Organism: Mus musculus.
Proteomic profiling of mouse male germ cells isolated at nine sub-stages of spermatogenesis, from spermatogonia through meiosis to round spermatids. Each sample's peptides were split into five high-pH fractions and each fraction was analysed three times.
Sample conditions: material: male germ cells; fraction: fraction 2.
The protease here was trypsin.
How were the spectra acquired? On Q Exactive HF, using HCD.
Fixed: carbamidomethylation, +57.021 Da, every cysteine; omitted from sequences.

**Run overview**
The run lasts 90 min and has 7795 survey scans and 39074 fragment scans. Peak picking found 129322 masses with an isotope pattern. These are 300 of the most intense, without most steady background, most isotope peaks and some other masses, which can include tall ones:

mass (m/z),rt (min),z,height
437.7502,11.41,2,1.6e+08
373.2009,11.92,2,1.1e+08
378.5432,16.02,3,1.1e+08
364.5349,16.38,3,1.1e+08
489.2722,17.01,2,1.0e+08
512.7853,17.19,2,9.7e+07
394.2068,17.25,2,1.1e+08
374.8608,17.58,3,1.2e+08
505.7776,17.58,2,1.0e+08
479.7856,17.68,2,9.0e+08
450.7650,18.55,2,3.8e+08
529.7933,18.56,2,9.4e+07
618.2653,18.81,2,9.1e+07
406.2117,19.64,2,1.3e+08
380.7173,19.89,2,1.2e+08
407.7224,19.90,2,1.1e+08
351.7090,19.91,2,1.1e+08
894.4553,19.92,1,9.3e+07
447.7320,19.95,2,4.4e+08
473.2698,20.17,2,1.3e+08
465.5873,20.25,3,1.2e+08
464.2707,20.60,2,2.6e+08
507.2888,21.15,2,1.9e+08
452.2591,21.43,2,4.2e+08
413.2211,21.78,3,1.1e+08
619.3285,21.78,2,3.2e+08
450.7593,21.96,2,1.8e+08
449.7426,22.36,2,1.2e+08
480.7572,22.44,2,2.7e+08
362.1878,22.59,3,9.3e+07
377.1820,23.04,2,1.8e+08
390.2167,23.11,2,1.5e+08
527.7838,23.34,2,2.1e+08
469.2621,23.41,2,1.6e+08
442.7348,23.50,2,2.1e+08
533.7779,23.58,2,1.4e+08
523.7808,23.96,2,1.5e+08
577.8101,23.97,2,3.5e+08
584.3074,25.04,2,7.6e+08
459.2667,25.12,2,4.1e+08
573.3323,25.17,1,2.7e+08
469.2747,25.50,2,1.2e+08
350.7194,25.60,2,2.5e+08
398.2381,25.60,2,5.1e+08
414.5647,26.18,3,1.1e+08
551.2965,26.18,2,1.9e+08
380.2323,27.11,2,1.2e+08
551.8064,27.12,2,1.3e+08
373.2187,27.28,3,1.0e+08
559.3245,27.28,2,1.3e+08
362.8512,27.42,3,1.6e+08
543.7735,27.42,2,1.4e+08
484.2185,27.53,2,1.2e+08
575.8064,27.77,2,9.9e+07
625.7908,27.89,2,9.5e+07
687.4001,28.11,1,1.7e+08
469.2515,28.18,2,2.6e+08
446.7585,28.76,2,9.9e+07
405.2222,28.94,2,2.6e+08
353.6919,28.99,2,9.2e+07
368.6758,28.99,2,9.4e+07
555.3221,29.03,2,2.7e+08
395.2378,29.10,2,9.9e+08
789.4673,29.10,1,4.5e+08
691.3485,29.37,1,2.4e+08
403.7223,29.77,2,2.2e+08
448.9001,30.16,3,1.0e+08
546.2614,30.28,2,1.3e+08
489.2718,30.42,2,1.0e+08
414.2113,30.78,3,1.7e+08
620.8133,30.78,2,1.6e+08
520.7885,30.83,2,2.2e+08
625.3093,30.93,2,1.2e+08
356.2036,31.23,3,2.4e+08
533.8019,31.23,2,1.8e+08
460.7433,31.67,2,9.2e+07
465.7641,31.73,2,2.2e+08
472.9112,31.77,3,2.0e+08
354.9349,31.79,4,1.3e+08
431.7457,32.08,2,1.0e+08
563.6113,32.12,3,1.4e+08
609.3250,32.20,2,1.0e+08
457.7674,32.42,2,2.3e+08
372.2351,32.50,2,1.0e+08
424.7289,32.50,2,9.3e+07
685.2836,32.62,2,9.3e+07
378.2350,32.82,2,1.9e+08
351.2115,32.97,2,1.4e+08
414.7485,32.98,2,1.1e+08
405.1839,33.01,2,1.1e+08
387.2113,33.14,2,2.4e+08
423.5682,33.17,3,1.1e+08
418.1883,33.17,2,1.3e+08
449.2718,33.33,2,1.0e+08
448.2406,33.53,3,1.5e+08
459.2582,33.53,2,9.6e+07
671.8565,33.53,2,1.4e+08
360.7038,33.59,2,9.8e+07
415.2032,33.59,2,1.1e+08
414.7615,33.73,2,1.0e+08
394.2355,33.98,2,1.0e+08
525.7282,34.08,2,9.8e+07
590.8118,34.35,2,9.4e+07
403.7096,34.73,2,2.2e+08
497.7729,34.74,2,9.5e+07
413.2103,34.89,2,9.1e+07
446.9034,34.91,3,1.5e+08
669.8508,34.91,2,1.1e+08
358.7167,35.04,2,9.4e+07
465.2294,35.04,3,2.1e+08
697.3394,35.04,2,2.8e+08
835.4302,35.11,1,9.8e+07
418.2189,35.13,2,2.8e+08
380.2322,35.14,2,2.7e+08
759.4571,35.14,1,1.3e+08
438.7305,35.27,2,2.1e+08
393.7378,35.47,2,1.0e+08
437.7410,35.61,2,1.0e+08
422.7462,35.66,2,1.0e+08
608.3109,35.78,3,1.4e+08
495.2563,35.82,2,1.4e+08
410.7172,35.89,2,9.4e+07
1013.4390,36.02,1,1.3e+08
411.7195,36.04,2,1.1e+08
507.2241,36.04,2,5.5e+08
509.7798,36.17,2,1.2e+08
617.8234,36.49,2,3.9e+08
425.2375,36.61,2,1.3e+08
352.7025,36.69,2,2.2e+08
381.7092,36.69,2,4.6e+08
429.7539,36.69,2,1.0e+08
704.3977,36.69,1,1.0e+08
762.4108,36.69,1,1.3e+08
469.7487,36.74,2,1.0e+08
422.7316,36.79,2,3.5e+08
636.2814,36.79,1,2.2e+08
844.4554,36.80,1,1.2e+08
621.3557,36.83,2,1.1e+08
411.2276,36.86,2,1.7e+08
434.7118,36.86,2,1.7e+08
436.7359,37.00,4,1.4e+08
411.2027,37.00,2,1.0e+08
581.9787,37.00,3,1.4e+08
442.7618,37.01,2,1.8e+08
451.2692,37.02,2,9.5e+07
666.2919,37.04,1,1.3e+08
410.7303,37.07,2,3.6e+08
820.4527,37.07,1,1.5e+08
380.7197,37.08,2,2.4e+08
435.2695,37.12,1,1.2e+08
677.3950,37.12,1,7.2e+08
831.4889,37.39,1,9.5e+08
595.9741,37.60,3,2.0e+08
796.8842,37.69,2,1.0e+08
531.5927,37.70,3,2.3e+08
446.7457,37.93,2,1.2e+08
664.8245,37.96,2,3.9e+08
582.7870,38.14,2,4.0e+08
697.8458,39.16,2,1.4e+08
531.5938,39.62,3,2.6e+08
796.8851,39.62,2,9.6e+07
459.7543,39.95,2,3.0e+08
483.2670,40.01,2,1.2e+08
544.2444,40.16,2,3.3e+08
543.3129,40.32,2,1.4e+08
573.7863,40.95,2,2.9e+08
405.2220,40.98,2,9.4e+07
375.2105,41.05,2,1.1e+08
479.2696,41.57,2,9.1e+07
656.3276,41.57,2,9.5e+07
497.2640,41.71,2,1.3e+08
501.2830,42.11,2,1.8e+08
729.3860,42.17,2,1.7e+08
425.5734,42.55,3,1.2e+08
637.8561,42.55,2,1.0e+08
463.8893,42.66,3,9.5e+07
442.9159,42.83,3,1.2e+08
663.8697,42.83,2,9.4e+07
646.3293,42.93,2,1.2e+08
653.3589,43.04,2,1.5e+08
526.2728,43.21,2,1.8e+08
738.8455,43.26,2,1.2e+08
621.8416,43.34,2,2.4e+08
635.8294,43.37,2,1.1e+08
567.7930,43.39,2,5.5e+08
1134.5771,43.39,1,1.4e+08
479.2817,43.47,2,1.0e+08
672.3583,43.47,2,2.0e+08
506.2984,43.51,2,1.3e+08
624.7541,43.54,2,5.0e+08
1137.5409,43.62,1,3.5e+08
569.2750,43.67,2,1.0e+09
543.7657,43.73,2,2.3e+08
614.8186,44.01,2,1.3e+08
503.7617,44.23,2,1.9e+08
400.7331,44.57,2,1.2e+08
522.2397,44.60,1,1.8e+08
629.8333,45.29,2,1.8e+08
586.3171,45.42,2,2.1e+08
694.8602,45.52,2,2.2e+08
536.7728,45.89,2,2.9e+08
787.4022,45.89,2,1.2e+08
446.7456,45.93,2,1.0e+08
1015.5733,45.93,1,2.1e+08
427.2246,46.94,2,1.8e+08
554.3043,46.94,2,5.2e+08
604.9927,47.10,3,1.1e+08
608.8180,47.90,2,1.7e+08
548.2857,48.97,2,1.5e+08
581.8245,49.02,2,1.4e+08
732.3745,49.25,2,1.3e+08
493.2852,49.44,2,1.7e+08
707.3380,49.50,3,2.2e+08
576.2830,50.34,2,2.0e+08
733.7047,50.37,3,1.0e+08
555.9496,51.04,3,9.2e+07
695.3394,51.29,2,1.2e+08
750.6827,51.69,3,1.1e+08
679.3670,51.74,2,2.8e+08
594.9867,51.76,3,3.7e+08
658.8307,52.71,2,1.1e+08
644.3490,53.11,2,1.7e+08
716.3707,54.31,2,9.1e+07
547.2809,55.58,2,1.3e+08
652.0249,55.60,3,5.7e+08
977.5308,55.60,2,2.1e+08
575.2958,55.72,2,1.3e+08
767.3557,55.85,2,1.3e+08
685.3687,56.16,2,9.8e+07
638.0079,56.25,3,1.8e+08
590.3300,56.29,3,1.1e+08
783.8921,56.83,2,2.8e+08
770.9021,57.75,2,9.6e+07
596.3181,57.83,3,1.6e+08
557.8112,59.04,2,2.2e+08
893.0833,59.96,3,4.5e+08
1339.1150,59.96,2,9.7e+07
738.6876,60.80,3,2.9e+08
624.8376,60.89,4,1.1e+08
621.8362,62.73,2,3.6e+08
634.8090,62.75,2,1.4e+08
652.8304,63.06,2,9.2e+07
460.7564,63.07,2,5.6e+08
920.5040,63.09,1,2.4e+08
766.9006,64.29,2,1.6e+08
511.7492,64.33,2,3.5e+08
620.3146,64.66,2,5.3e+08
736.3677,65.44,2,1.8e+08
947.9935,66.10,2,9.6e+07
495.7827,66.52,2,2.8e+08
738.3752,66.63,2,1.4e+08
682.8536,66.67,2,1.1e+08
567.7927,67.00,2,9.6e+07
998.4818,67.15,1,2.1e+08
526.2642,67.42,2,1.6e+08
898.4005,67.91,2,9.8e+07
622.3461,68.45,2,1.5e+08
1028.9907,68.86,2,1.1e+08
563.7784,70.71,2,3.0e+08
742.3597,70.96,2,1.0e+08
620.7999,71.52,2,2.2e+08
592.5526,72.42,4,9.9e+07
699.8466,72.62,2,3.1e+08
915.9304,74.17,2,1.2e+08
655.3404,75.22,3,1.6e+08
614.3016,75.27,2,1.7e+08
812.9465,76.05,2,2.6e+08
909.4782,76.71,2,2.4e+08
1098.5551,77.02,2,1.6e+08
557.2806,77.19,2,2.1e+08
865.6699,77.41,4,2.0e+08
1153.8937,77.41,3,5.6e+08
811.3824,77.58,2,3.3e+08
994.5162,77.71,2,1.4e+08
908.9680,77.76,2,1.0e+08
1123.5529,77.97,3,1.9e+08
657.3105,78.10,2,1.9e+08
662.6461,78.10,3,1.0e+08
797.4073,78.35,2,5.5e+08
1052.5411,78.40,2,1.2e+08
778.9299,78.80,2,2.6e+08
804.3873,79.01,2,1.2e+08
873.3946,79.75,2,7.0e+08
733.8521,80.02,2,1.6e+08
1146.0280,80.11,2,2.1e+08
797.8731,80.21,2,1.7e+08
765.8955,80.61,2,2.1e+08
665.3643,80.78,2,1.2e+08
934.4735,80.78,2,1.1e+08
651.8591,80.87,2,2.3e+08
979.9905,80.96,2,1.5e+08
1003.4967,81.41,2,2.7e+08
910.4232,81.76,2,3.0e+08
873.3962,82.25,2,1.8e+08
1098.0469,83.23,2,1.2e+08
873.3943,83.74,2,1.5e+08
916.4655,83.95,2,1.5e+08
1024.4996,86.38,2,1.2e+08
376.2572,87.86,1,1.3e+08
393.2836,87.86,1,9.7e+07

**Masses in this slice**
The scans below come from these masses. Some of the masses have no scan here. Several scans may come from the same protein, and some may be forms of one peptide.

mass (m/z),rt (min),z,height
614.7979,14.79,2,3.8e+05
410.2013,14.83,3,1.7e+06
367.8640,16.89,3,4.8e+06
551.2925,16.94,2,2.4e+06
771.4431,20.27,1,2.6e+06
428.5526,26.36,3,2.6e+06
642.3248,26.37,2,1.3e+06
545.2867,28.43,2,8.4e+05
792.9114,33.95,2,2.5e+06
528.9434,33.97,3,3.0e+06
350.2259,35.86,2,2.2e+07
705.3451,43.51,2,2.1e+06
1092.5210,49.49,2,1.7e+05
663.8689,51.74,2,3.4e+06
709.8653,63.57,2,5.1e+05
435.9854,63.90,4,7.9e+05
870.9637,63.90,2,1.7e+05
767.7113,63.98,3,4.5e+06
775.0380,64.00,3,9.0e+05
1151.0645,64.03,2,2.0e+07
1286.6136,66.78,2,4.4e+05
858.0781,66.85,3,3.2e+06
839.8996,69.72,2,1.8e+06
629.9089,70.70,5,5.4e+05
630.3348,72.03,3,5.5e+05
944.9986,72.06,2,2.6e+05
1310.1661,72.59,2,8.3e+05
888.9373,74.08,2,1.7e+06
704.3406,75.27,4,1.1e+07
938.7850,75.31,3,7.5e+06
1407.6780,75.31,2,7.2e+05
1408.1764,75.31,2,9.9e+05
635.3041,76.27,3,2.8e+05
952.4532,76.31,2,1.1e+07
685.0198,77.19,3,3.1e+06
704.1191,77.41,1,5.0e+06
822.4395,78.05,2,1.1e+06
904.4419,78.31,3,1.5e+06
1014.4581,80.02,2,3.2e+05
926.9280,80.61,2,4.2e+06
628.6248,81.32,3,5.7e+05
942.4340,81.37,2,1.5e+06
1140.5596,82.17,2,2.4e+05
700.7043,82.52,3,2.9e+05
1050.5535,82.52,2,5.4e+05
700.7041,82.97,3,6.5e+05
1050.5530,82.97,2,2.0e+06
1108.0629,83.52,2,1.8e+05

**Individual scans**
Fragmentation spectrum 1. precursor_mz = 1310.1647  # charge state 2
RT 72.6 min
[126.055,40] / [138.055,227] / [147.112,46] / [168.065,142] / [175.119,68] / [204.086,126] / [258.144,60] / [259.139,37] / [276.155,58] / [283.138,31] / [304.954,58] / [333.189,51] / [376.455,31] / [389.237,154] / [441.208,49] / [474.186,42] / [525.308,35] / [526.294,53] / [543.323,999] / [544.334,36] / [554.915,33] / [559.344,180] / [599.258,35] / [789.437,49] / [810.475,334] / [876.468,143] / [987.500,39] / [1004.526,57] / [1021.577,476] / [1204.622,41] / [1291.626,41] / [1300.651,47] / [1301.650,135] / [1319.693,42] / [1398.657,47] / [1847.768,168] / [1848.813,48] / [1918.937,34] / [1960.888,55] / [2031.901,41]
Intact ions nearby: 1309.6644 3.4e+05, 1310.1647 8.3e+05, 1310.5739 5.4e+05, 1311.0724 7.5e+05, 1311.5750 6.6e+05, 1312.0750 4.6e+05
Fragment matches:
147.112  y1 +K
276.155  y2 +E
389.237  y3 +L
559.344  y5 +GL
789.437  y7 +TE
876.468  y8 +S
1004.526  y9 +Q
258.144  b3 +LSG
1300.651  b12
987.500  y9-NH3
1301.650  y12-NH3
283.138  internal GPQ
Plausible peptides:
1. LSGPQAFDKNEINSIQSTEGLLEK selected as M+1 (prob. 0.90)

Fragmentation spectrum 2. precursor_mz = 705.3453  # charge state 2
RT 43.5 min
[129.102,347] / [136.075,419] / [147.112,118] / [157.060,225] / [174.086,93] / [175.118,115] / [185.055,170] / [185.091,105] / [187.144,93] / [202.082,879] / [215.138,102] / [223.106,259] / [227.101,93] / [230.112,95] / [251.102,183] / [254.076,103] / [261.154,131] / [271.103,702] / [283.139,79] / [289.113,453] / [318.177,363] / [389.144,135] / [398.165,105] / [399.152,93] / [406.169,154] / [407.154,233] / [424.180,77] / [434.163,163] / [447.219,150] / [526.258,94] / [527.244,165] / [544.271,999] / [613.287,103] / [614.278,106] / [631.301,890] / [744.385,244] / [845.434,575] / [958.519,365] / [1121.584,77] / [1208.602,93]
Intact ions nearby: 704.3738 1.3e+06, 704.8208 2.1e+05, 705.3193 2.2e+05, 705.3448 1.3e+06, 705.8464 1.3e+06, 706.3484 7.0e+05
Fragment matches:
147.112  y1 +K
261.154  y2 +N
318.177  y3 +G
447.219  y4 +E
544.271  y5 +P
631.301  y6 +S
744.385  y7 +I
845.434  y8 +T
958.519  y9 +L
1121.584  y10 +Y
1208.602  y11 +S
202.082  b2 +SN
289.113  b3 +S
129.102  y1-H2O
526.258  y5-H2O
527.244  y5-NH3
613.287  y6-H2O
614.278  y6-NH3
185.055  b2-NH3
271.103  b3-H2O
434.163  b4-H2O
174.086  a2
185.091  internal SP
187.144  internal LT-CO
215.138  internal LT
223.106  internal SY-CO
227.101  internal PE
251.102  internal SY
398.165  internal PEGN
136.075  Imm-Y
Plausible peptides:
1. SNSYLTISPEGNK (prob. 0.99)

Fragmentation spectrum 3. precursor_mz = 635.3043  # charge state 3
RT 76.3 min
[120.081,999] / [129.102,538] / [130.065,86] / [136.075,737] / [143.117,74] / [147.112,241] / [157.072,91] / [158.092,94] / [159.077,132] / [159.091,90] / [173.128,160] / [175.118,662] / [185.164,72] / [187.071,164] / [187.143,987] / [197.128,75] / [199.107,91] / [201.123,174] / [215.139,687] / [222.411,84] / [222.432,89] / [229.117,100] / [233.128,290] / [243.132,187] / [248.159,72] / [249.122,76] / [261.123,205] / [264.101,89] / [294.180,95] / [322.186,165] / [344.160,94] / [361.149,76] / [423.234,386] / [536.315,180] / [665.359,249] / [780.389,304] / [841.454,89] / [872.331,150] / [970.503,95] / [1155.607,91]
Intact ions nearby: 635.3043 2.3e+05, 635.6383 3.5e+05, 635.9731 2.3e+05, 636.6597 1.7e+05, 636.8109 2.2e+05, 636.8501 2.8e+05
Fragment matches:
175.118  y1 +R
322.186  y2 +F
423.234  y3 +T
536.315  y4 +L
665.359  y5 +E
215.139  b2 +TL
780.389  b7
158.092  y1-NH3
197.128  b2-H2O
187.143  a2
159.077  internal TG
233.128  internal PY-CO
243.132  internal EL
249.122  internal TF
261.123  internal PY
120.081  Imm-F
136.075  Imm-Y
Plausible peptides:
1. TLFPYTGTNEDELTFR (prob. 0.90)

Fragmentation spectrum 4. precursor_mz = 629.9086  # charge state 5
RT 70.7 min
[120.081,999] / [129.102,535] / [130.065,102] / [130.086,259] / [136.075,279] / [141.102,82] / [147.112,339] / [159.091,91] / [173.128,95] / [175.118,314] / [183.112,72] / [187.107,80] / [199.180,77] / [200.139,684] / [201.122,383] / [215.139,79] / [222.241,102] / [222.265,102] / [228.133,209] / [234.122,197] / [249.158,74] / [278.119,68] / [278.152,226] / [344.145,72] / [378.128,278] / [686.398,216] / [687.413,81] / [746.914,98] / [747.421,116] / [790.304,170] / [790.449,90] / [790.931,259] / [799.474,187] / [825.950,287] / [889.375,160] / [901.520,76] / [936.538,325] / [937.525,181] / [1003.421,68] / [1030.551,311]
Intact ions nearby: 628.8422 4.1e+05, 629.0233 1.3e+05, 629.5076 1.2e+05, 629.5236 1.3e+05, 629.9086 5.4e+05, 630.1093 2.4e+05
Fragment matches:
147.112  y1 +K
686.398  y6
799.474  y7 +L
936.538  y8 +H
746.914  y13++
825.950  y15++ +AS
889.375  b8
1003.421  b9 +N
129.102  y1-H2O
130.086  y1-NH3
344.145  internal DDI
378.128  internal FDD
120.081  Imm-F
747.421  y13++ iso1
Plausible peptides:
1. NSKETDDVNFDDIASSENLLHLTANRPK selected as M+2 (prob. 0.90)

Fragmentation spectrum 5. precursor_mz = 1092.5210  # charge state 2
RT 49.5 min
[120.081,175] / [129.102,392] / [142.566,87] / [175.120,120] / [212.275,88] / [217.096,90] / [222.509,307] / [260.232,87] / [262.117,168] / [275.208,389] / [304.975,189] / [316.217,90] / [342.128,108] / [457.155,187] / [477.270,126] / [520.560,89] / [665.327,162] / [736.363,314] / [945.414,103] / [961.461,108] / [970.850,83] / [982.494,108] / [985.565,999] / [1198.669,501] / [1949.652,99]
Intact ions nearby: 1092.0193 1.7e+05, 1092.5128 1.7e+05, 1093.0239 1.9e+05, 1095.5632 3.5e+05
Fragment matches:
275.208  y2 +KK
477.270  y4 +SD
665.327  y6 +GM
736.363  y7 +A
982.494  y9 +FV
961.461  y17++
262.117  b2 +FN
129.102  y1-H2O
342.128  internal PDE
457.155  internal PDED
120.081  Imm-F
Plausible peptides:
1. FNPDEDKQNLFVAGMSDKK selected as M+1 (prob. 0.90)

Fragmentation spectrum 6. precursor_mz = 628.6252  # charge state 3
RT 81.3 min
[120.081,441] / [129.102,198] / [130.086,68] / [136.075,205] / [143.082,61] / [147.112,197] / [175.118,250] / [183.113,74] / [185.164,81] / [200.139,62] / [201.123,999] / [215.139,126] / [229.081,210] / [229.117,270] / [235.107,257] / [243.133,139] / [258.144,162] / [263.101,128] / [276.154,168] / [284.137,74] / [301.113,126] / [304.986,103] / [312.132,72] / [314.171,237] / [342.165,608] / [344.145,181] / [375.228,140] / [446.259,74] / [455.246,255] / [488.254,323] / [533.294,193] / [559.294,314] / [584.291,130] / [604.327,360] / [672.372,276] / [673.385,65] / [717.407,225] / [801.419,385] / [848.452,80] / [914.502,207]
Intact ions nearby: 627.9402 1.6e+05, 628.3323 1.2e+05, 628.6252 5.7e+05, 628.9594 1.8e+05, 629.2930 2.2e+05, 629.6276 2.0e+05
Fragment matches:
147.112  y1 +K
276.154  y2 +E
446.259  y4 +AV
533.294  y5 +S
604.327  y6 +A
717.407  y7 +L
848.452  y8 +M
229.117  b2 +DL
344.145  b3 +D
129.102  y1-H2O
130.086  y1-NH3
258.144  y2-H2O
201.123  a2
235.107  internal DF-CO
263.101  internal DF
301.113  internal AND
120.081  Imm-F
Plausible peptides:
1. DLDFANDASSMLASAVEK (prob. 0.99)

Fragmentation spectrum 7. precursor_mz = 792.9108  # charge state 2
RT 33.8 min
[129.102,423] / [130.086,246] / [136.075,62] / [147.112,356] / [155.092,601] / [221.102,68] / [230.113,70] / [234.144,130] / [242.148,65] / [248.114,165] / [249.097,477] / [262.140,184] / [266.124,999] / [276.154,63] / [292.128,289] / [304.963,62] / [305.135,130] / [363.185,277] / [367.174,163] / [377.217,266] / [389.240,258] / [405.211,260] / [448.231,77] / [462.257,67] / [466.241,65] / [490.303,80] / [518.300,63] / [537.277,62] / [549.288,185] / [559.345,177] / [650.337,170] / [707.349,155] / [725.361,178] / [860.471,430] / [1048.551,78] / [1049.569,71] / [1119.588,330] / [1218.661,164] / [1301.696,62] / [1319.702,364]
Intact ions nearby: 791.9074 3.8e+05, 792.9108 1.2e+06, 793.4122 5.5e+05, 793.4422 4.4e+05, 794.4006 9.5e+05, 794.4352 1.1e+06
Fragment matches:
147.112  y1 +K
262.140  y2 +D
363.185  y3 +T
462.257  y4 +V
549.288  y5 +S
650.337  y6 +T
860.471  y8 +PL
1048.551  y10 +ST
1119.588  y11 +A
1218.661  y12 +V
1319.702  y13 +T
266.124  b2 +HQ
367.174  b3 +T
466.241  b4 +V
537.277  b5 +A
725.361  b7 +ST
129.102  y1-H2O
130.086  y1-NH3
1301.696  y13-H2O
248.114  b2-H2O
249.097  b2-NH3
448.231  b4-H2O
707.349  b7-H2O
230.113  internal QT
Plausible peptides:
1. HQTVASTPLTSVTDK (prob. 0.99)

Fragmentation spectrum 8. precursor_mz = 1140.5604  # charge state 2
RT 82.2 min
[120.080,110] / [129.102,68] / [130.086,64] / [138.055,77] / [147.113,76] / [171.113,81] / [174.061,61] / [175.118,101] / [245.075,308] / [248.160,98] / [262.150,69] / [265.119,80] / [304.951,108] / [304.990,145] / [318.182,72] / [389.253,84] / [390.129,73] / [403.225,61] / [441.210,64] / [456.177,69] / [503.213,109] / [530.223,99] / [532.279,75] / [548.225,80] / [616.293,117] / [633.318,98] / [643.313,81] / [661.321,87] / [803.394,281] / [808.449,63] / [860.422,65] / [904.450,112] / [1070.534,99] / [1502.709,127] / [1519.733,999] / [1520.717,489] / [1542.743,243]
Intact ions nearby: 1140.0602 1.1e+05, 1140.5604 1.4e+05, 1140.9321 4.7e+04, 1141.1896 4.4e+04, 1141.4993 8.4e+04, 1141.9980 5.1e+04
Fragment matches:
147.113  y1 +K
403.225  y3 +QQ
803.394  y7
904.450  y8 +T
1519.733  y13
245.075  b2 +ED
548.225  b5 +VFG
661.321  b6 +L
129.102  y1-H2O
130.086  y1-NH3
1502.709  y13-NH3
530.223  b5-H2O
643.313  b6-H2O
633.318  a6
171.113  internal GL
318.182  internal FGL
503.213  internal PFEE
616.293  internal PFEEI
120.080  Imm-F
Plausible peptides:
1. EDVFGLVPFEEITGSQQQQK selected as M+1 (prob. 0.90)

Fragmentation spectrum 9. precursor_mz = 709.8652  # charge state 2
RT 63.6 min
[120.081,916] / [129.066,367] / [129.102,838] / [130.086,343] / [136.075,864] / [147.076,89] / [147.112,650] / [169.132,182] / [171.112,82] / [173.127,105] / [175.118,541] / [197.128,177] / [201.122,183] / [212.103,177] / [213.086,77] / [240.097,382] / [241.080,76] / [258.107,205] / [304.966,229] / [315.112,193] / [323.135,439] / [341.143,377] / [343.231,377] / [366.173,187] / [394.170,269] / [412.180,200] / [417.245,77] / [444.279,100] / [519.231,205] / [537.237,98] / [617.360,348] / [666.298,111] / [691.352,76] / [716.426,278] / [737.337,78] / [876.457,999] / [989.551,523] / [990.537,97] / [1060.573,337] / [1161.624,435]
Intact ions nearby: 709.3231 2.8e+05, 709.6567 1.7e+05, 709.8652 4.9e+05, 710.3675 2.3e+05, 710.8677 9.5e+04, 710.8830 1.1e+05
Fragment matches:
175.118  y1 +R
417.245  y3 +LE
617.360  y5 +SI
716.426  y6 +V
876.457  y7 +C
989.551  y8 +L
1060.573  y9 +A
1161.624  y10 +T
258.107  b2 +EQ
240.097  b2-H2O
241.080  b2-NH3
341.143  b3-H2O
412.180  b4-H2O
Plausible peptides:
1. EQTALCVSILER (prob. 0.99)

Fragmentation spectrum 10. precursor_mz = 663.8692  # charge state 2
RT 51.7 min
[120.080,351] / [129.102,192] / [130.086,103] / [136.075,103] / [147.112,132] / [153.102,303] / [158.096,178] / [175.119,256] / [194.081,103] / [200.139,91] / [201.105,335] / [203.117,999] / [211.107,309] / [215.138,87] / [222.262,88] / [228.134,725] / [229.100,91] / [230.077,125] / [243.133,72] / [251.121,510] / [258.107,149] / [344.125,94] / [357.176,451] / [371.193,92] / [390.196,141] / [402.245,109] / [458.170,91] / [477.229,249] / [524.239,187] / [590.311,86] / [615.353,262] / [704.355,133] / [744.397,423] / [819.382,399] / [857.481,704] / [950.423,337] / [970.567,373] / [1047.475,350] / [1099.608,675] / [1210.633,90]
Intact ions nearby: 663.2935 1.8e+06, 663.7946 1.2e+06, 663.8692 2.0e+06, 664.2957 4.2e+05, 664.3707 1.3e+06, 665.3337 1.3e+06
Fragment matches:
175.119  y1 +R
402.245  y3 +QV
615.353  y5 +NV
744.397  y6 +E
857.481  y7 +L
970.567  y8 +I
1099.608  y9 +E
228.134  b2 +VQ
357.176  b3 +E
1210.633  y10-NH3
211.107  b2-NH3
200.139  a2
215.138  internal EI-CO
243.133  internal EI
258.107  internal QE
371.193  internal QEI
Plausible peptides:
1. VQEILENVQVR (prob. 0.99)

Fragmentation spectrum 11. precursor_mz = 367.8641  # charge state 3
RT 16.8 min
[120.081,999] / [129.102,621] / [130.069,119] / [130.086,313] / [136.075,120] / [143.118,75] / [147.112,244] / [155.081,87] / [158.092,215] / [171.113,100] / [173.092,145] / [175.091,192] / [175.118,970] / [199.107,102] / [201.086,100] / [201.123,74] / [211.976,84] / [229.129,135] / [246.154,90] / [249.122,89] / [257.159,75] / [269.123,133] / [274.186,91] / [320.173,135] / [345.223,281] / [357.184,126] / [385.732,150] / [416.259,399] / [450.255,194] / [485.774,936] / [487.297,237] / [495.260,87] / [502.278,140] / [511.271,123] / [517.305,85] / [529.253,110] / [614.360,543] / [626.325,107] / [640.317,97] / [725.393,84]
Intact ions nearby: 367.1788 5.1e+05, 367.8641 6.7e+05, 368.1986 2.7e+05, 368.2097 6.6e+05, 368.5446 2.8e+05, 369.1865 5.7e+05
Fragment matches:
175.118  y1 +R
246.154  y2 +A
345.223  y3 +V
416.259  y4 +A
517.305  y5 +T
614.360  y6 +P
385.732  y7++ +R
450.255  y8++ +E
485.774  y9++ +A
158.092  y1-NH3
229.129  y2-NH3
175.091  a2
143.118  internal AV-CO
155.081  internal TA-H2O
171.113  internal AV
173.092  internal TA
199.107  internal PT
201.086  internal AE
357.184  internal AER
Plausible peptides:
1. MAERPTAVAR (prob. 0.99)

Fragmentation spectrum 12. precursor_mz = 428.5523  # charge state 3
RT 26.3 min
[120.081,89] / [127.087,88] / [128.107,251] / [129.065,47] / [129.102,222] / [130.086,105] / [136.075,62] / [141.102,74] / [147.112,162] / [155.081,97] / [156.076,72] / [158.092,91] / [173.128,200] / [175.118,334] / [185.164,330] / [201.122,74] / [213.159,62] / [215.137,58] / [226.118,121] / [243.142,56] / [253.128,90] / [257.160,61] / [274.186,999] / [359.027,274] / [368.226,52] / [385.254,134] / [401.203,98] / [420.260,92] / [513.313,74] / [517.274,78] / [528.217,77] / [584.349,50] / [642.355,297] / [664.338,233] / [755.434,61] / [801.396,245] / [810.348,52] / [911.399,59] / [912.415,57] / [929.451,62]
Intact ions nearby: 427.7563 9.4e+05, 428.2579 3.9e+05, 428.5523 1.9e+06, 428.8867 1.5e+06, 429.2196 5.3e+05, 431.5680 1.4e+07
Fragment matches:
175.118  y1 +R
274.186  y2 +V
517.274  y4 +QD
664.338  y5 +F
801.396  y6 +H
401.203  y6++
929.451  y7 +Q
201.122  b2 +VT
158.092  y1-NH3
257.160  y2-NH3
173.128  a2
127.087  internal GP-CO
155.081  internal GP
226.118  internal PQ
528.217  internal HFQD
120.081  Imm-F
Plausible peptides:
1. VTGPQHFQDVR (prob. 0.99)

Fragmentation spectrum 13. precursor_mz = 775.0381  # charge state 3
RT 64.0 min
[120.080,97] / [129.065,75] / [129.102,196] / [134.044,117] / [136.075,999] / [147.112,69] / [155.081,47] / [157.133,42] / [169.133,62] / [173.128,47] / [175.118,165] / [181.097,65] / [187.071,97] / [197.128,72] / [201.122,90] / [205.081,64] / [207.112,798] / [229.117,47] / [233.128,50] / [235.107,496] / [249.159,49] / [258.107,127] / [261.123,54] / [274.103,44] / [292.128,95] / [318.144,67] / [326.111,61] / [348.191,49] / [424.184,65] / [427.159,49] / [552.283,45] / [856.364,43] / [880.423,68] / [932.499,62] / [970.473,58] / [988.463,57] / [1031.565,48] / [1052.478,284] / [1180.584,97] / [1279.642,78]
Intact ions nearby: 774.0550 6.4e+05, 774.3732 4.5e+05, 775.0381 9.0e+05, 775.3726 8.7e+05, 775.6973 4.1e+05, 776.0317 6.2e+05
Fragment matches:
134.044  y1 +D
205.081  y2 +A
856.364  y9
1052.478  y11 +PV
1180.584  y12 +K
1279.642  y13 +V
880.423  y17++
988.463  y19++ +SE
235.107  b2 +AY
348.191  b3 +L
187.071  y2-H2O
207.112  a2
129.065  internal GA
155.081  internal GP
169.133  internal PV-CO
173.128  internal LS-CO
197.128  internal PV
201.122  internal LS
233.128  internal PY-CO
261.123  internal PY
274.103  internal SEG
318.144  internal GPY
424.184  internal PYY
136.075  Imm-Y
Plausible peptides:
1. AYLSEGPYYVKPVATTAVEGAD plus a sodium ion in place of a proton (+21.982 Da), site not determined (prob. 0.40)

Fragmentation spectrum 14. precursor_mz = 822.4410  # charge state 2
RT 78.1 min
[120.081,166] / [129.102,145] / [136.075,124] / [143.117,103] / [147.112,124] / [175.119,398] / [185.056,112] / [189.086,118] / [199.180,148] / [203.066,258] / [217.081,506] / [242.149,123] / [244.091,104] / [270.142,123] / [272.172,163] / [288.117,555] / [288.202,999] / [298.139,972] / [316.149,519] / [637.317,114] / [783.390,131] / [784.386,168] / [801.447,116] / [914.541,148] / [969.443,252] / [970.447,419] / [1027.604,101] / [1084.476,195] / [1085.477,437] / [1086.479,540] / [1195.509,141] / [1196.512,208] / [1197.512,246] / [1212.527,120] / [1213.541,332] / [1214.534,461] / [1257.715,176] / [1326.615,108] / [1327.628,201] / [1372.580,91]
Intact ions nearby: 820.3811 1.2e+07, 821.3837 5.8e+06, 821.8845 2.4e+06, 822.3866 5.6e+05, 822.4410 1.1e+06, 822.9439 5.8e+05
Fragment matches:
147.112  y1 +K
801.447  y7
914.541  y8 +L
1027.604  y9 +I
1257.715  y11 +TE
217.081  b2 +SE
288.117  b3 +A
129.102  y1-H2O
189.086  a2
Plausible peptides:
1. SEAVTEILNNAELLK (prob. 0.99)

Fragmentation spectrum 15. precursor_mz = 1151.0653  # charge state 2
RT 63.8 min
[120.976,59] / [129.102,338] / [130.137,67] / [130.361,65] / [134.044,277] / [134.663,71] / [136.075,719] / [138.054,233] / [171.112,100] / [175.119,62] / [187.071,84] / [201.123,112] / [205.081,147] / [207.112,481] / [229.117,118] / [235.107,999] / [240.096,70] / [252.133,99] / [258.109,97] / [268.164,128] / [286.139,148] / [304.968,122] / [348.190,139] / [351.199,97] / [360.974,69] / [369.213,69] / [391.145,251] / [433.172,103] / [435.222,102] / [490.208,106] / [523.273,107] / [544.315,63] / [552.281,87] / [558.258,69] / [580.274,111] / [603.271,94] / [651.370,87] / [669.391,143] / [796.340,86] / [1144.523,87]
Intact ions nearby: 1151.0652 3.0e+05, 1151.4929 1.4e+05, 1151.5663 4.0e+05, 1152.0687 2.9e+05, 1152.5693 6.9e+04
Fragment matches:
134.044  y1 +D
205.081  y2 +A
391.145  y4 +EG
490.208  y5 +V
235.107  b2 +AY
348.190  b3 +L
435.222  b4 +S
187.071  y2-H2O
603.271  b6-H2O
207.112  a2
171.112  internal VA
201.123  internal LS
229.117  internal VE
240.096  internal EGA-H2O
258.109  internal EGA
268.164  internal PVA
286.139  internal VEG
369.213  internal PVAT
136.075  Imm-Y
Plausible peptides:
1. AYLSEGPYYVKPVATTAVEGAD (prob. 0.90)

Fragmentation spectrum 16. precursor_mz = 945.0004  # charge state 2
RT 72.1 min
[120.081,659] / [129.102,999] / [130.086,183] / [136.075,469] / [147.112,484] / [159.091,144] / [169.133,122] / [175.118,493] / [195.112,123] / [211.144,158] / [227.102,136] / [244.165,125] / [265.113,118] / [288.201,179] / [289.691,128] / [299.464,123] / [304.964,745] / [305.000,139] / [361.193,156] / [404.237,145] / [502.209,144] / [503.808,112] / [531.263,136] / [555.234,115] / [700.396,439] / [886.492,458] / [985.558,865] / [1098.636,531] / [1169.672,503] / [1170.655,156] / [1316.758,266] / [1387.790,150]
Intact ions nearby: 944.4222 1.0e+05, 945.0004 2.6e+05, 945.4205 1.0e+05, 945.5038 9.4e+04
Fragment matches:
175.118  y1 +R
288.201  y2 +I
700.396  y6
886.492  y8 +SV
985.558  y9 +V
1098.636  y10 +I
1169.672  y11 +A
1316.758  y12 +F
1387.790  y13 +A
502.209  b4
555.234  b5-H2O
120.081  Imm-F
Plausible peptides:
1. EDKEAFAIVSVPVSEIR (prob. 0.99)

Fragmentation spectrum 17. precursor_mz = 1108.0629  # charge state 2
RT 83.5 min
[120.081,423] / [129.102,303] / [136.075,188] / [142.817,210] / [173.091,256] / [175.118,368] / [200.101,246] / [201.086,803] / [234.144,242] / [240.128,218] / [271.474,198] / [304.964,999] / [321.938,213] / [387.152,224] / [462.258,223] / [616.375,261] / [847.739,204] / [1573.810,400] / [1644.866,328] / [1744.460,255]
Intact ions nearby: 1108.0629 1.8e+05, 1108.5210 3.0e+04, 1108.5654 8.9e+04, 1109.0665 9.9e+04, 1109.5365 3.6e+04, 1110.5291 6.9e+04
Fragment matches:
616.375  y5
1573.810  y15
1644.866  y16 +A
201.086  b2 +AE
387.152  b4 +EG
129.102  y1-H2O
173.091  a2
Plausible peptides:
1. AEEGIAAGGVMDVNTALQEVLK (prob. 0.60)

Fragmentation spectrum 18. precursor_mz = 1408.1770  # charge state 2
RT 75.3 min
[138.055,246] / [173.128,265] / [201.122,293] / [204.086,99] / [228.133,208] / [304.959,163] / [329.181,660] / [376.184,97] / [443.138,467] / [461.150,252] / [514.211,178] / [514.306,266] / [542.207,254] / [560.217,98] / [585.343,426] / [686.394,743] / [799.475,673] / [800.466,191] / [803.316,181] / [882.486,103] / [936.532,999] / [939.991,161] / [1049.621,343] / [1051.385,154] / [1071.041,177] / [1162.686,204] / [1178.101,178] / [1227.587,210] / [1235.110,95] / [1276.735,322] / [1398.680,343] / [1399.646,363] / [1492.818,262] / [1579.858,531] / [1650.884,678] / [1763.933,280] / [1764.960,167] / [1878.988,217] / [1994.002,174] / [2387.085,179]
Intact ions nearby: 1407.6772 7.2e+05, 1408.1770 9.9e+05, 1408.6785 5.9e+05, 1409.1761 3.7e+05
Fragment matches:
514.306  y4
585.343  y5 +A
686.394  y6 +T
799.475  y7 +L
936.532  y8 +H
1049.621  y9 +L
1162.686  y10 +L
1276.735  y11 +N
1492.818  y13 +SE
1579.858  y14 +S
1650.884  y15 +A
1763.933  y16 +I
882.486  y16++
1878.988  y17 +D
939.991  y17++
1994.002  y18 +D
1071.041  y19++ +F
1235.110  y22++ +DVN
461.150  b4
560.217  b5 +V
1051.385  b9
443.138  b4-H2O
542.207  b5-H2O
803.316  b7-H2O
1398.680  p-H2O++
228.133  internal NL
Plausible peptides:
1. ETDDVNFDDIASSENLLHLTANRPK selected as M+1 (prob. 0.99)

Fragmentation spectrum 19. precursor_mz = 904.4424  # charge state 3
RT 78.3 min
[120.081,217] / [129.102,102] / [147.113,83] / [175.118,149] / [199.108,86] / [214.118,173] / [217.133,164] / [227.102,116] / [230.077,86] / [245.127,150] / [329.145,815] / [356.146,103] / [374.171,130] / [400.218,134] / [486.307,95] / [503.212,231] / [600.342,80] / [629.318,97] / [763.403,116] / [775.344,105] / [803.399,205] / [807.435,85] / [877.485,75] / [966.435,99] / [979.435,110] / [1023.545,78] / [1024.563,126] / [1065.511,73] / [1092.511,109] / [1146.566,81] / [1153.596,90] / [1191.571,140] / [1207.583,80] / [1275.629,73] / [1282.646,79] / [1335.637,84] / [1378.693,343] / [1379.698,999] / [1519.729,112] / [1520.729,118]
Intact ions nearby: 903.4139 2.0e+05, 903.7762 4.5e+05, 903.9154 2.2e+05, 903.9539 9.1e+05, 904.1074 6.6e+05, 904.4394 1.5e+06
Fragment matches:
147.113  y1 +K
803.399  y7
1146.566  y10 +EIT
1275.629  y11 +E
1519.729  y13 +PF
775.344  b7
979.435  b9 +FG
1092.511  b10 +L
1191.571  b11 +V
129.102  y1-H2O
629.318  y11-H2O++
374.171  internal PFE
503.212  internal PFEE
120.081  Imm-F
1520.729  y13 iso1
Plausible peptides:
1. SESKEDVFGLVPFEEITGSQQQQK selected as M+1 (prob. 0.90)

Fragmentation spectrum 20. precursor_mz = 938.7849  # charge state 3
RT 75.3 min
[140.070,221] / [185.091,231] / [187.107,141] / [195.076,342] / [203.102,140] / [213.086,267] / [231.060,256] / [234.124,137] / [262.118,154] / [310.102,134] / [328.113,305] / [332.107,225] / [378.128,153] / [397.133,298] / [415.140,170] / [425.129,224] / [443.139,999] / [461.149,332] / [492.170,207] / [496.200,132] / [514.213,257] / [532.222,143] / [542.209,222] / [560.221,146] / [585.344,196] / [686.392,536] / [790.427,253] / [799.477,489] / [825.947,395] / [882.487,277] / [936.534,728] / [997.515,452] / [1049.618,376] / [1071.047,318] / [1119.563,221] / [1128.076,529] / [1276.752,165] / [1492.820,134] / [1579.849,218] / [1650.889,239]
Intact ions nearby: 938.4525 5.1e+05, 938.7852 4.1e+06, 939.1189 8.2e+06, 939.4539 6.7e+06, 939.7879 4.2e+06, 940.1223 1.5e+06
Fragment matches:
585.344  y5
686.392  y6 +T
799.477  y7 +L
936.534  y8 +H
1049.618  y9 +L
1276.752  y11 +NL
1492.820  y13 +SE
1579.849  y14 +S
790.427  y14++
1650.889  y15 +A
825.947  y15++
882.487  y16++ +I
997.515  y18++ +DD
1071.047  y19++ +F
1128.076  y20++ +N
461.149  b4
560.221  b5 +V
1119.563  y20-NH3++
213.086  b2-H2O
328.113  b3-H2O
443.139  b4-H2O
542.209  b5-H2O
203.102  a2
532.222  a5
231.060  internal DD
234.124  internal NF-CO
262.118  internal NF
332.107  internal TDD
378.128  internal FDD
492.170  internal NFDD
Plausible peptides:
1. ETDDVNFDDIASSENLLHLTANRPK (prob. 0.99)

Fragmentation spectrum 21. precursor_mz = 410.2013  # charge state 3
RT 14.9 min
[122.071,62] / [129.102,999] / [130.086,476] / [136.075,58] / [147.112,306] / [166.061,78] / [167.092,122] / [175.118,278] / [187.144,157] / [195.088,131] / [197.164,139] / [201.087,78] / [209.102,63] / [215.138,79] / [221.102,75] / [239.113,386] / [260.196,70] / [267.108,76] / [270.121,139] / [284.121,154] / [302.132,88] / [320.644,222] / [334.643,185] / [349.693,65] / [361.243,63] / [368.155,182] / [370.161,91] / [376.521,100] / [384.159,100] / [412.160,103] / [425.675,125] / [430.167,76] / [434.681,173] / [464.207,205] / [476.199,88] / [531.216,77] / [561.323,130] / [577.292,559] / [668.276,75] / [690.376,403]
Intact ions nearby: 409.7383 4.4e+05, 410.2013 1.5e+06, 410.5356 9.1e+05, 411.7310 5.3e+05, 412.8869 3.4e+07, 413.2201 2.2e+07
Fragment matches:
147.112  y1 +K
260.196  y2 +I
361.243  y3 +T
561.323  y5 +AE
349.693  y6++ +H
376.521  y9+++ +HEY
239.113  b2 +TH
368.155  b3 +E
531.216  b4 +Y
668.276  b5 +H
334.643  b5++
370.161  b6++ +A
434.681  b7++ +E
129.102  y1-H2O
130.086  y1-NH3
221.102  b2-H2O
425.675  b7-H2O++
476.199  b8-H2O++
284.121  internal AET-H2O
302.132  internal AET
136.075  Imm-Y
Plausible peptides:
1. THEYHAETIK (prob. 0.99)

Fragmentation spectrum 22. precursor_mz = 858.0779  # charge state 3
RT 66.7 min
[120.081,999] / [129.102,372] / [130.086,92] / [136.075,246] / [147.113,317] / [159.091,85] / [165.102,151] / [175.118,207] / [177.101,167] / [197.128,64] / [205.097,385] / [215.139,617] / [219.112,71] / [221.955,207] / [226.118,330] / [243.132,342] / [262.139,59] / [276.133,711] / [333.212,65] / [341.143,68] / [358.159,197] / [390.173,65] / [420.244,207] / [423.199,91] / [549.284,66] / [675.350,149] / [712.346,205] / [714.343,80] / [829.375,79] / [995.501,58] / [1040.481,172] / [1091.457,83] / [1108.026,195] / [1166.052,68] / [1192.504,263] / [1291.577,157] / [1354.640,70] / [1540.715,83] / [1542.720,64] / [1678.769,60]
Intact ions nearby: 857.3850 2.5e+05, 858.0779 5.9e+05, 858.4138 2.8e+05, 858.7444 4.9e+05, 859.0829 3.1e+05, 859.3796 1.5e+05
Fragment matches:
147.113  y1 +K
333.212  y3 +SV
420.244  y4 +S
549.284  y5 +E
712.346  y6 +Y
1040.481  y9 +NDV
1354.640  y12 +SNI
1540.715  y13 +W
1108.026  y19++
243.132  b2 +IE
358.159  b3 +D
129.102  y1-H2O
130.086  y1-NH3
215.139  a2
341.143  internal DPQ
675.350  internal PQIQAH
136.075  Imm-Y
159.091  Imm-W
Plausible peptides:
1. IEDPQIQAHWSNINDVYESSVK (prob. 0.99)

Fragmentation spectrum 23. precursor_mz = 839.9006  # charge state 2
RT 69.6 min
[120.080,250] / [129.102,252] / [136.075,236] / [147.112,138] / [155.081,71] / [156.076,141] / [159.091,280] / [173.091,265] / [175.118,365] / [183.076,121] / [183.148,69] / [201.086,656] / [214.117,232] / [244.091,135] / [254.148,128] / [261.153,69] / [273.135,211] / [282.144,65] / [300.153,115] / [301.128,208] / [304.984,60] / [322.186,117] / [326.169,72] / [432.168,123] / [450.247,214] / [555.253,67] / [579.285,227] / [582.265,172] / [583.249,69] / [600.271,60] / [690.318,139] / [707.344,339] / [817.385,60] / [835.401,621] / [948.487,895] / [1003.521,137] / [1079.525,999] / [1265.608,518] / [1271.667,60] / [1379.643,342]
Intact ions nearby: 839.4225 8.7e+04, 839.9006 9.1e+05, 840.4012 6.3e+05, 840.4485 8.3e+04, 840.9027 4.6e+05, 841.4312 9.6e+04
Fragment matches:
175.118  y1 +R
322.186  y2 +F
450.247  y3 +Q
579.285  y4 +E
707.344  y5 +Q
835.401  y6 +Q
948.487  y7 +L
1079.525  y8 +M
1265.608  y9 +W
1379.643  y10 +N
201.086  b2 +EA
300.153  b3 +V
600.271  b5 +NW
817.385  y6-H2O
183.076  b2-H2O
282.144  b3-H2O
582.265  b5-H2O
583.249  b5-NH3
173.091  a2
214.117  internal VN
273.135  internal NW-CO
301.128  internal NW
432.168  internal NWM
120.080  Imm-F
159.091  Imm-W
Plausible peptides:
1. EAVNWMLQQEQFR (prob. 0.99)

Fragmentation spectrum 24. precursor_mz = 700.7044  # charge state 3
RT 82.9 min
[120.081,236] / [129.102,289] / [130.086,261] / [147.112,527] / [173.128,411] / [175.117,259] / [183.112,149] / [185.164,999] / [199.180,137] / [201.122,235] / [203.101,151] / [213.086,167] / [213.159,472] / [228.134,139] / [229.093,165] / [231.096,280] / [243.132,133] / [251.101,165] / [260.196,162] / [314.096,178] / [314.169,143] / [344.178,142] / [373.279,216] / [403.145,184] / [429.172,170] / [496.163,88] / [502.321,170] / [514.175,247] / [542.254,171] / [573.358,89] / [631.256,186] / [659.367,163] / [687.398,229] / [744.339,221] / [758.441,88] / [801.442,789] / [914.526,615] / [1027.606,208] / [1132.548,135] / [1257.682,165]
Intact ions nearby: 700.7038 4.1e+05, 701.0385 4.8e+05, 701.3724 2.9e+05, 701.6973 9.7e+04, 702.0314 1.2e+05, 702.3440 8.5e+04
Relative to scan 14, this peptide measures about 456.22 Da heavier. Shared peaks include that scan's y1, y7, y8 and y9. Shifted by that mass: scan 14's b3 to 744.339 (b7 here).
Fragment matches:
147.112  y1 +K
260.196  y2 +L
373.279  y3 +L
502.321  y4 +E
573.358  y5 +A
687.398  y6 +N
801.442  y7 +N
914.526  y8 +L
1027.606  y9 +I
213.159  b2 +IV
744.339  b7
129.102  y1-H2O
130.086  y1-NH3
185.164  a2
173.128  internal VT-CO
183.112  internal VT-H2O
201.122  internal VT
203.101  internal TE-CO
213.086  internal TE-H2O
228.134  internal LN
229.093  internal NN
231.096  internal TE
243.132  internal EI
314.169  internal AEL
344.178  internal TEI
403.145  internal N(deam)SEA
429.172  internal NNAE
Plausible peptides:
1. IVEN(deam)SEAVTEILNNAELLK (prob. 0.90)

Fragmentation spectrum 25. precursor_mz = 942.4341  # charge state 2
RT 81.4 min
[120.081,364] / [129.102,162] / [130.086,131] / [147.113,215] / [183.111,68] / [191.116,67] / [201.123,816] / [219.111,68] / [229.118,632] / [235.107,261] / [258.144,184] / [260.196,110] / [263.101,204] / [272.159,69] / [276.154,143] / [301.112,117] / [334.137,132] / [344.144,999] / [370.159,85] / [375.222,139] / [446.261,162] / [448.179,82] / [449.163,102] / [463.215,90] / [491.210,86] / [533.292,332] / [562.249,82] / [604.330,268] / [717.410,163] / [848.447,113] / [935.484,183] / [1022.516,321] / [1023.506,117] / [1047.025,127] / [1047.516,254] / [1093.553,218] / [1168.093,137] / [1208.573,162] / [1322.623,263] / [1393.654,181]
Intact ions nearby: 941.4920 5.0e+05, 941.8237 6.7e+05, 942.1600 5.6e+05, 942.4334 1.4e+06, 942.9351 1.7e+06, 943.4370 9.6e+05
Same neutral mass as scan 6, in a different charge state and at about the same time. Shared peaks include that scan's b3, y1, y2, y4, y5, y6, y7 and y8.
Fragment matches:
147.113  y1 +K
276.154  y2 +E
375.222  y3 +V
446.261  y4 +A
533.292  y5 +S
604.330  y6 +A
717.410  y7 +L
848.447  y8 +M
935.484  y9 +S
1022.516  y10 +S
1093.553  y11 +A
1208.573  y12 +D
1322.623  y13 +N
1393.654  y14 +A
229.118  b2 +DL
344.144  b3 +D
491.210  b4 +F
562.249  b5 +A
129.102  y1-H2O
130.086  y1-NH3
258.144  y2-H2O
201.123  a2
463.215  a4
191.116  internal FA-CO
219.111  internal FA
235.107  internal DF-CO
263.101  internal DF
272.159  internal LAS
301.112  internal AND
334.137  internal DFA
448.179  internal DFAN
120.081  Imm-F
Plausible peptides:
1. DLDFANDASSMLASAVEK (prob. 0.99)

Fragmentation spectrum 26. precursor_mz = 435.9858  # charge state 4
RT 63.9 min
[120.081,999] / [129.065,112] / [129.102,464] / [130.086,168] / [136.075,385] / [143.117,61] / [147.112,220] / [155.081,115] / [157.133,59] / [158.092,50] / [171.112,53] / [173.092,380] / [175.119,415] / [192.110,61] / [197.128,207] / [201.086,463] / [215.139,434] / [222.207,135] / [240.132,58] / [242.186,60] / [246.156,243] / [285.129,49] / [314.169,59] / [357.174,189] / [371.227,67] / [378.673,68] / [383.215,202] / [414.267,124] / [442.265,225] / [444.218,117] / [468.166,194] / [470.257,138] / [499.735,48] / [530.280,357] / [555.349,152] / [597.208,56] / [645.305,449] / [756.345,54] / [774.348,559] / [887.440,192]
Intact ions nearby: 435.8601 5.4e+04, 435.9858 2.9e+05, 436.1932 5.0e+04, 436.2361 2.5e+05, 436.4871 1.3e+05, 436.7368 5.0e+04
Fragment matches:
175.119  y1 +R
246.156  y2 +A
383.215  y3 +H
192.110  y3++
530.280  y4 +F
645.305  y5 +D
774.348  y6 +E
887.440  y7 +I
444.218  y7++
242.186  b2 +IK
371.227  b3 +E
442.265  b4 +A
555.349  b5 +I
158.092  y1-NH3
756.345  y6-H2O
378.673  y6-H2O++
499.735  y8-H2O++
414.267  a4
143.117  internal VA-CO
171.112  internal VA
173.092  internal EA-CO
201.086  internal EA
314.169  internal EAI
120.081  Imm-F
Plausible peptides:
1. IKEAIVAEIEDFHAR (prob. 0.99)

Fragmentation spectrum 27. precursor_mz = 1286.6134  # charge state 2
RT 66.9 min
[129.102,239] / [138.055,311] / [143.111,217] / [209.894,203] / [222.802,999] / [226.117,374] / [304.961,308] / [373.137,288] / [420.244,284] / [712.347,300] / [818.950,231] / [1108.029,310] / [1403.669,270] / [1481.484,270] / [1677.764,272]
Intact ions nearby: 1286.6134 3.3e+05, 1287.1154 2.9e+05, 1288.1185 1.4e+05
Same neutral mass as scan 22, at another charge and at about the same time. The peaks in common include that scan's y4, y6 and y19++.
Fragment matches:
420.244  y4
712.347  y6 +YE
1677.764  y14
1108.029  y19++
129.102  y1-H2O
Plausible peptides:
1. IEDPQIQAHWSNINDVYESSVK (prob. 0.60)

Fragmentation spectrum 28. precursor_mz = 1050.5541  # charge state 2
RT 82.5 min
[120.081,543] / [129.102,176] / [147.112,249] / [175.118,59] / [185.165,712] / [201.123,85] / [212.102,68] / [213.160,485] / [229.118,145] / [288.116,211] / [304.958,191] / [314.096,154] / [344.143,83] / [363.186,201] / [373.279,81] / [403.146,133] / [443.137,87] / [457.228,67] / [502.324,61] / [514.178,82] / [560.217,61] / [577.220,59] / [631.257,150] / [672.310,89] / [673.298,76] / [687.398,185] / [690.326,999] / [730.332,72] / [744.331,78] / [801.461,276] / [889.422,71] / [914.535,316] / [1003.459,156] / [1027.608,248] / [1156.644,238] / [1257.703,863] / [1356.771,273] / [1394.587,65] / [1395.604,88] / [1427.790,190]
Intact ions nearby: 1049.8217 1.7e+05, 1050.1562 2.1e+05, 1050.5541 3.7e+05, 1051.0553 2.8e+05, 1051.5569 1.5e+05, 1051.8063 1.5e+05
Same neutral mass as scan 24, at another charge and at about the same time. The peaks in common include scan 24's b2, b7, y1, y3, y4, y6, y8 and y9.
Fragment matches:
147.112  y1 +K
373.279  y3 +LL
502.324  y4 +E
687.398  y6 +NA
801.461  y7 +N
914.535  y8 +L
1027.608  y9 +I
1156.644  y10 +E
1257.703  y11 +T
1356.771  y12 +V
1427.790  y13 +A
213.160  b2 +IV
457.228  b4 +EN(deam)
673.298  b6 +SE
744.331  b7 +A
129.102  y1-H2O
185.165  a2
201.123  internal VT
229.118  internal VE
288.116  internal SEA
344.143  internal VEN(deam)
403.146  internal N(deam)SEA
Plausible peptides:
1. IVEN(deam)SEAVTEILNNAELLK (prob. 0.98)

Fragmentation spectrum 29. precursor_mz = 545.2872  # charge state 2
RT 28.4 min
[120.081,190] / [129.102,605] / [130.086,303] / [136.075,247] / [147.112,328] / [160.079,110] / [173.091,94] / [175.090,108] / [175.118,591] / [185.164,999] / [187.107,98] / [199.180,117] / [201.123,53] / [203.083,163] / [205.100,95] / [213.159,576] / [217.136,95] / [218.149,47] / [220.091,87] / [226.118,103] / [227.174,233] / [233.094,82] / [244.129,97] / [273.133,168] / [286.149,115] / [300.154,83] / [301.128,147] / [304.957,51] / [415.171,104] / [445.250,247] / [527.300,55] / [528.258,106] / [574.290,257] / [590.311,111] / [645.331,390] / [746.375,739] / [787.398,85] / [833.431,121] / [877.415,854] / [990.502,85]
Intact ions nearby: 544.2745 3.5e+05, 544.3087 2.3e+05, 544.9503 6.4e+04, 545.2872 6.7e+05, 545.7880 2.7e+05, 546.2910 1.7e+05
Fragment matches:
175.118  y1 +R
574.290  y5
746.375  y7 +TA
877.415  y8 +M
990.502  y9 +L
213.159  b2 +VL
445.250  b4 +MT
645.331  b6 +AE
787.398  b8 +AA
286.149  y2-NH3
185.164  a2
173.091  internal TA
205.100  internal MT-CO
233.094  internal MT
Plausible peptides:
1. VLMTAEAAQR (prob. 0.99)

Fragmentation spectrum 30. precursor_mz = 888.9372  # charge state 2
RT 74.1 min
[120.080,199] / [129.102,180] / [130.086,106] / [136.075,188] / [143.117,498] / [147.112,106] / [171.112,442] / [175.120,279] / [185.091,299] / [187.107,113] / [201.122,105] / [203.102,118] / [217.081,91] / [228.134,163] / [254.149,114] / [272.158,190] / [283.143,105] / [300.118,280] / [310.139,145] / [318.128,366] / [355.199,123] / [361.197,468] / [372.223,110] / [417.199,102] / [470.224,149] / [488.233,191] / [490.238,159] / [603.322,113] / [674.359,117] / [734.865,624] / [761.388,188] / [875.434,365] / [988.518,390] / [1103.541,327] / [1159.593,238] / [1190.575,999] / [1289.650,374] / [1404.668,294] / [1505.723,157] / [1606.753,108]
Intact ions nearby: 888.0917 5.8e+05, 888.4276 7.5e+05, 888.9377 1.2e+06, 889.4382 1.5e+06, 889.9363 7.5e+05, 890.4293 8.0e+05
Fragment matches:
175.120  y1 +R
361.197  y2 +W
490.238  y3 +E
603.322  y4 +L
674.359  y5 +A
761.388  y6 +S
875.434  y7 +N
988.518  y8 +L
1190.575  y10 +SD
1289.650  y11 +V
1404.668  y12 +D
1505.723  y13 +T
1606.753  y14 +T
171.112  b2 +AV
272.158  b3 +T
488.233  b5 +TD
254.149  b3-H2O
355.199  b4-H2O
470.224  b5-H2O
143.117  a2
185.091  internal TT-H2O
187.107  internal VS
201.122  internal VT
203.102  internal TT
217.081  internal TD
228.134  internal LN
300.118  internal TTD-H2O
318.128  internal TTD
417.199  internal VTTD
Plausible peptides:
1. AVTTDVSDLNSALEWR (prob. 0.99)

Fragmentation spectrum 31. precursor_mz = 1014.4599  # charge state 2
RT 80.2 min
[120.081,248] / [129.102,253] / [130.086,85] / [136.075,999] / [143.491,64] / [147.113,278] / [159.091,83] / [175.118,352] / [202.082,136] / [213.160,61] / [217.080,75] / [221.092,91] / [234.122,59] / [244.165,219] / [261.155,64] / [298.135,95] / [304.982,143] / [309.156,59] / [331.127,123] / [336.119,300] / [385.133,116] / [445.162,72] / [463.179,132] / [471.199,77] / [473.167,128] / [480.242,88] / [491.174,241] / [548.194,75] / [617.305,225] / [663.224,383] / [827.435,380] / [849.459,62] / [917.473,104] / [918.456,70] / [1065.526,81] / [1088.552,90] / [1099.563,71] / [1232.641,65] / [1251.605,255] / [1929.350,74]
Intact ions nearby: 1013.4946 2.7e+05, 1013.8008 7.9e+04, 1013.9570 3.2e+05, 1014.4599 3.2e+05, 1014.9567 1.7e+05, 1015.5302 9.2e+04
Fragment matches: nothing assigned
Plausible peptides: unknown

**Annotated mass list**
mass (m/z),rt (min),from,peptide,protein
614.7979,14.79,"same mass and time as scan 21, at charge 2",THEYHAETIK,Pkm
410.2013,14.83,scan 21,THEYHAETIK,Pkm
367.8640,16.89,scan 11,MAERPTAVAR,Anln
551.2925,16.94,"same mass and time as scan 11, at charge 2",MAERPTAVAR,Anln
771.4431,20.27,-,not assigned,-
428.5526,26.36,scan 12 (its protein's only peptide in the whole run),VTGPQHFQDVR,Ndor1 (rests on one peptide)
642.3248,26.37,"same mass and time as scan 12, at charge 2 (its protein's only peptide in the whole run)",VTGPQHFQDVR,Ndor1 (rests on one peptide)
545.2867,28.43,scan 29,VLMTAEAAQR,Acat1
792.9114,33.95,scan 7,HQTVASTPLTSVTDK,Anln
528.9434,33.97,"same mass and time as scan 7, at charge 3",HQTVASTPLTSVTDK,Anln
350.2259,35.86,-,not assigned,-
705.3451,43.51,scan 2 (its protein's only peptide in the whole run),SNSYLTISPEGNK,Suco (rests on one peptide)
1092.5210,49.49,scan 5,FNPDEDKQNLFVAGMSDKK selected as M+1,Cdc40
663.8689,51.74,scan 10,VQEILENVQVR,Ccp110
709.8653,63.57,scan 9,EQTALCVSILER,Psmd5
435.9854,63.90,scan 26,IKEAIVAEIEDFHAR,Mapk7
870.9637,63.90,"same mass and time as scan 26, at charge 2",IKEAIVAEIEDFHAR,Mapk7
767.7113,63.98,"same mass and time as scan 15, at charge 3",AYLSEGPYYVKPVATTAVEGAD,Psmd5
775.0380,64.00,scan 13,AYLSEGPYYVKPVATTAVEGAD with a sodium ion in place of a proton (+21.982 Da); the site is not settled (only a guess),"Psmd5, if the peptide is right"
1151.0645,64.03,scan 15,AYLSEGPYYVKPVATTAVEGAD,Psmd5
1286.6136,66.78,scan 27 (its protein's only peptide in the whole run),IEDPQIQAHWSNINDVYESSVK (uncertain),"Med17, if the peptide is right (rests on one peptide)"
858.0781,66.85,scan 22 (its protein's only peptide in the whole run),IEDPQIQAHWSNINDVYESSVK,Med17 (rests on one peptide)
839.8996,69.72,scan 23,EAVNWMLQQEQFR,Shprh
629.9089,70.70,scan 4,NSKETDDVNFDDIASSENLLHLTANRPK selected as M+2,Cd2ap
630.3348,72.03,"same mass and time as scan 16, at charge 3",EDKEAFAIVSVPVSEIR,Itpr3
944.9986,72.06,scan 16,EDKEAFAIVSVPVSEIR,Itpr3
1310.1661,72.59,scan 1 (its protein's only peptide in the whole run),LSGPQAFDKNEINSIQSTEGLLEK selected as M+1,Med17 (rests on one peptide)
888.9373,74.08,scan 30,AVTTDVSDLNSALEWR,Ccp110
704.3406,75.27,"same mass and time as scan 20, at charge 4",ETDDVNFDDIASSENLLHLTANRPK,Cd2ap
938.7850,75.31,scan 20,ETDDVNFDDIASSENLLHLTANRPK,Cd2ap
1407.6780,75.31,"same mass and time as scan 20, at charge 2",ETDDVNFDDIASSENLLHLTANRPK,Cd2ap
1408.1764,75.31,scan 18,ETDDVNFDDIASSENLLHLTANRPK selected as M+1,Cd2ap
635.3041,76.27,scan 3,TLFPYTGTNEDELTFR,Cd2ap
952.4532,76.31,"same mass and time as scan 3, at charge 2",TLFPYTGTNEDELTFR,Cd2ap
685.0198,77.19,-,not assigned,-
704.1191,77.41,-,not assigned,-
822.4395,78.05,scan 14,SEAVTEILNNAELLK,Psmd5
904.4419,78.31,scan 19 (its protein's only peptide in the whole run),SESKEDVFGLVPFEEITGSQQQQK selected as M+1,Bmp2k (rests on one peptide)
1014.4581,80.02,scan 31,not assigned,-
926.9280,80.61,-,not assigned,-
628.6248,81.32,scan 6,DLDFANDASSMLASAVEK,Itpr3
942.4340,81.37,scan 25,DLDFANDASSMLASAVEK,Itpr3
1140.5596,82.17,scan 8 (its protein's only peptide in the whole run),EDVFGLVPFEEITGSQQQQK selected as M+1,Bmp2k (rests on one peptide)
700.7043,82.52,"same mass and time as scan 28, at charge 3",IVEN(deam)SEAVTEILNNAELLK,Psmd5
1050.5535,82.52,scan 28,IVEN(deam)SEAVTEILNNAELLK,Psmd5
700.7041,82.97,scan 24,IVEN(deam)SEAVTEILNNAELLK,Psmd5
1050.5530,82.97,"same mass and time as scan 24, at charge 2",IVEN(deam)SEAVTEILNNAELLK,Psmd5
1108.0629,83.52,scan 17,AEEGIAAGGVMDVNTALQEVLK (uncertain),"Rps12, if the peptide is right"

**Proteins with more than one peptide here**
- Scans 1 and 22: 2 peptides of Mediator of RNA polymerase II transcription subunit 17 (Med17, Q8VCD5). These scans cover residues 405-428 and 453-474 of its 649 residues. Scan 27 may belong here too.
- Scans 3, 4, 18 and 20: 3 peptides of CD2-associated protein (Cd2ap, Q9JLQ0). These scans cover residues 276-291 and 468-495 of its 637 residues.
- Scans 6, 16 and 25: 2 peptides of Inositol 1,4,5-trisphosphate-gated calcium channel ITPR3 (Itpr3, P70227). These scans cover residues 424-458 of its 2670 residues.
- Scans 7 and 11: 2 peptides of Anillin (Anln, Q8K298). These scans cover residues 23-32 and 472-486 of its 1121 residues.
- Scans 8 and 19: 2 peptides of BMP-2-inducible protein kinase (Bmp2k, Q91Z96). These scans cover residues 927-950 of its 1138 residues.
- Scans 9, 14, 15, 24 and 28: 4 peptides of 26S proteasome non-ATPase regulatory subunit 5 (Psmd5, Q8BJY1). These scans cover residues 59-70, 110-128 and 483-504 of its 504 residues. Scan 13 may belong here too.
- Scans 10 and 30: 2 peptides of Centriolar coiled-coil protein of 110 kDa (Ccp110, Q7TSH4). These scans cover residues 82-92 and 695-710 of its 1004 residues.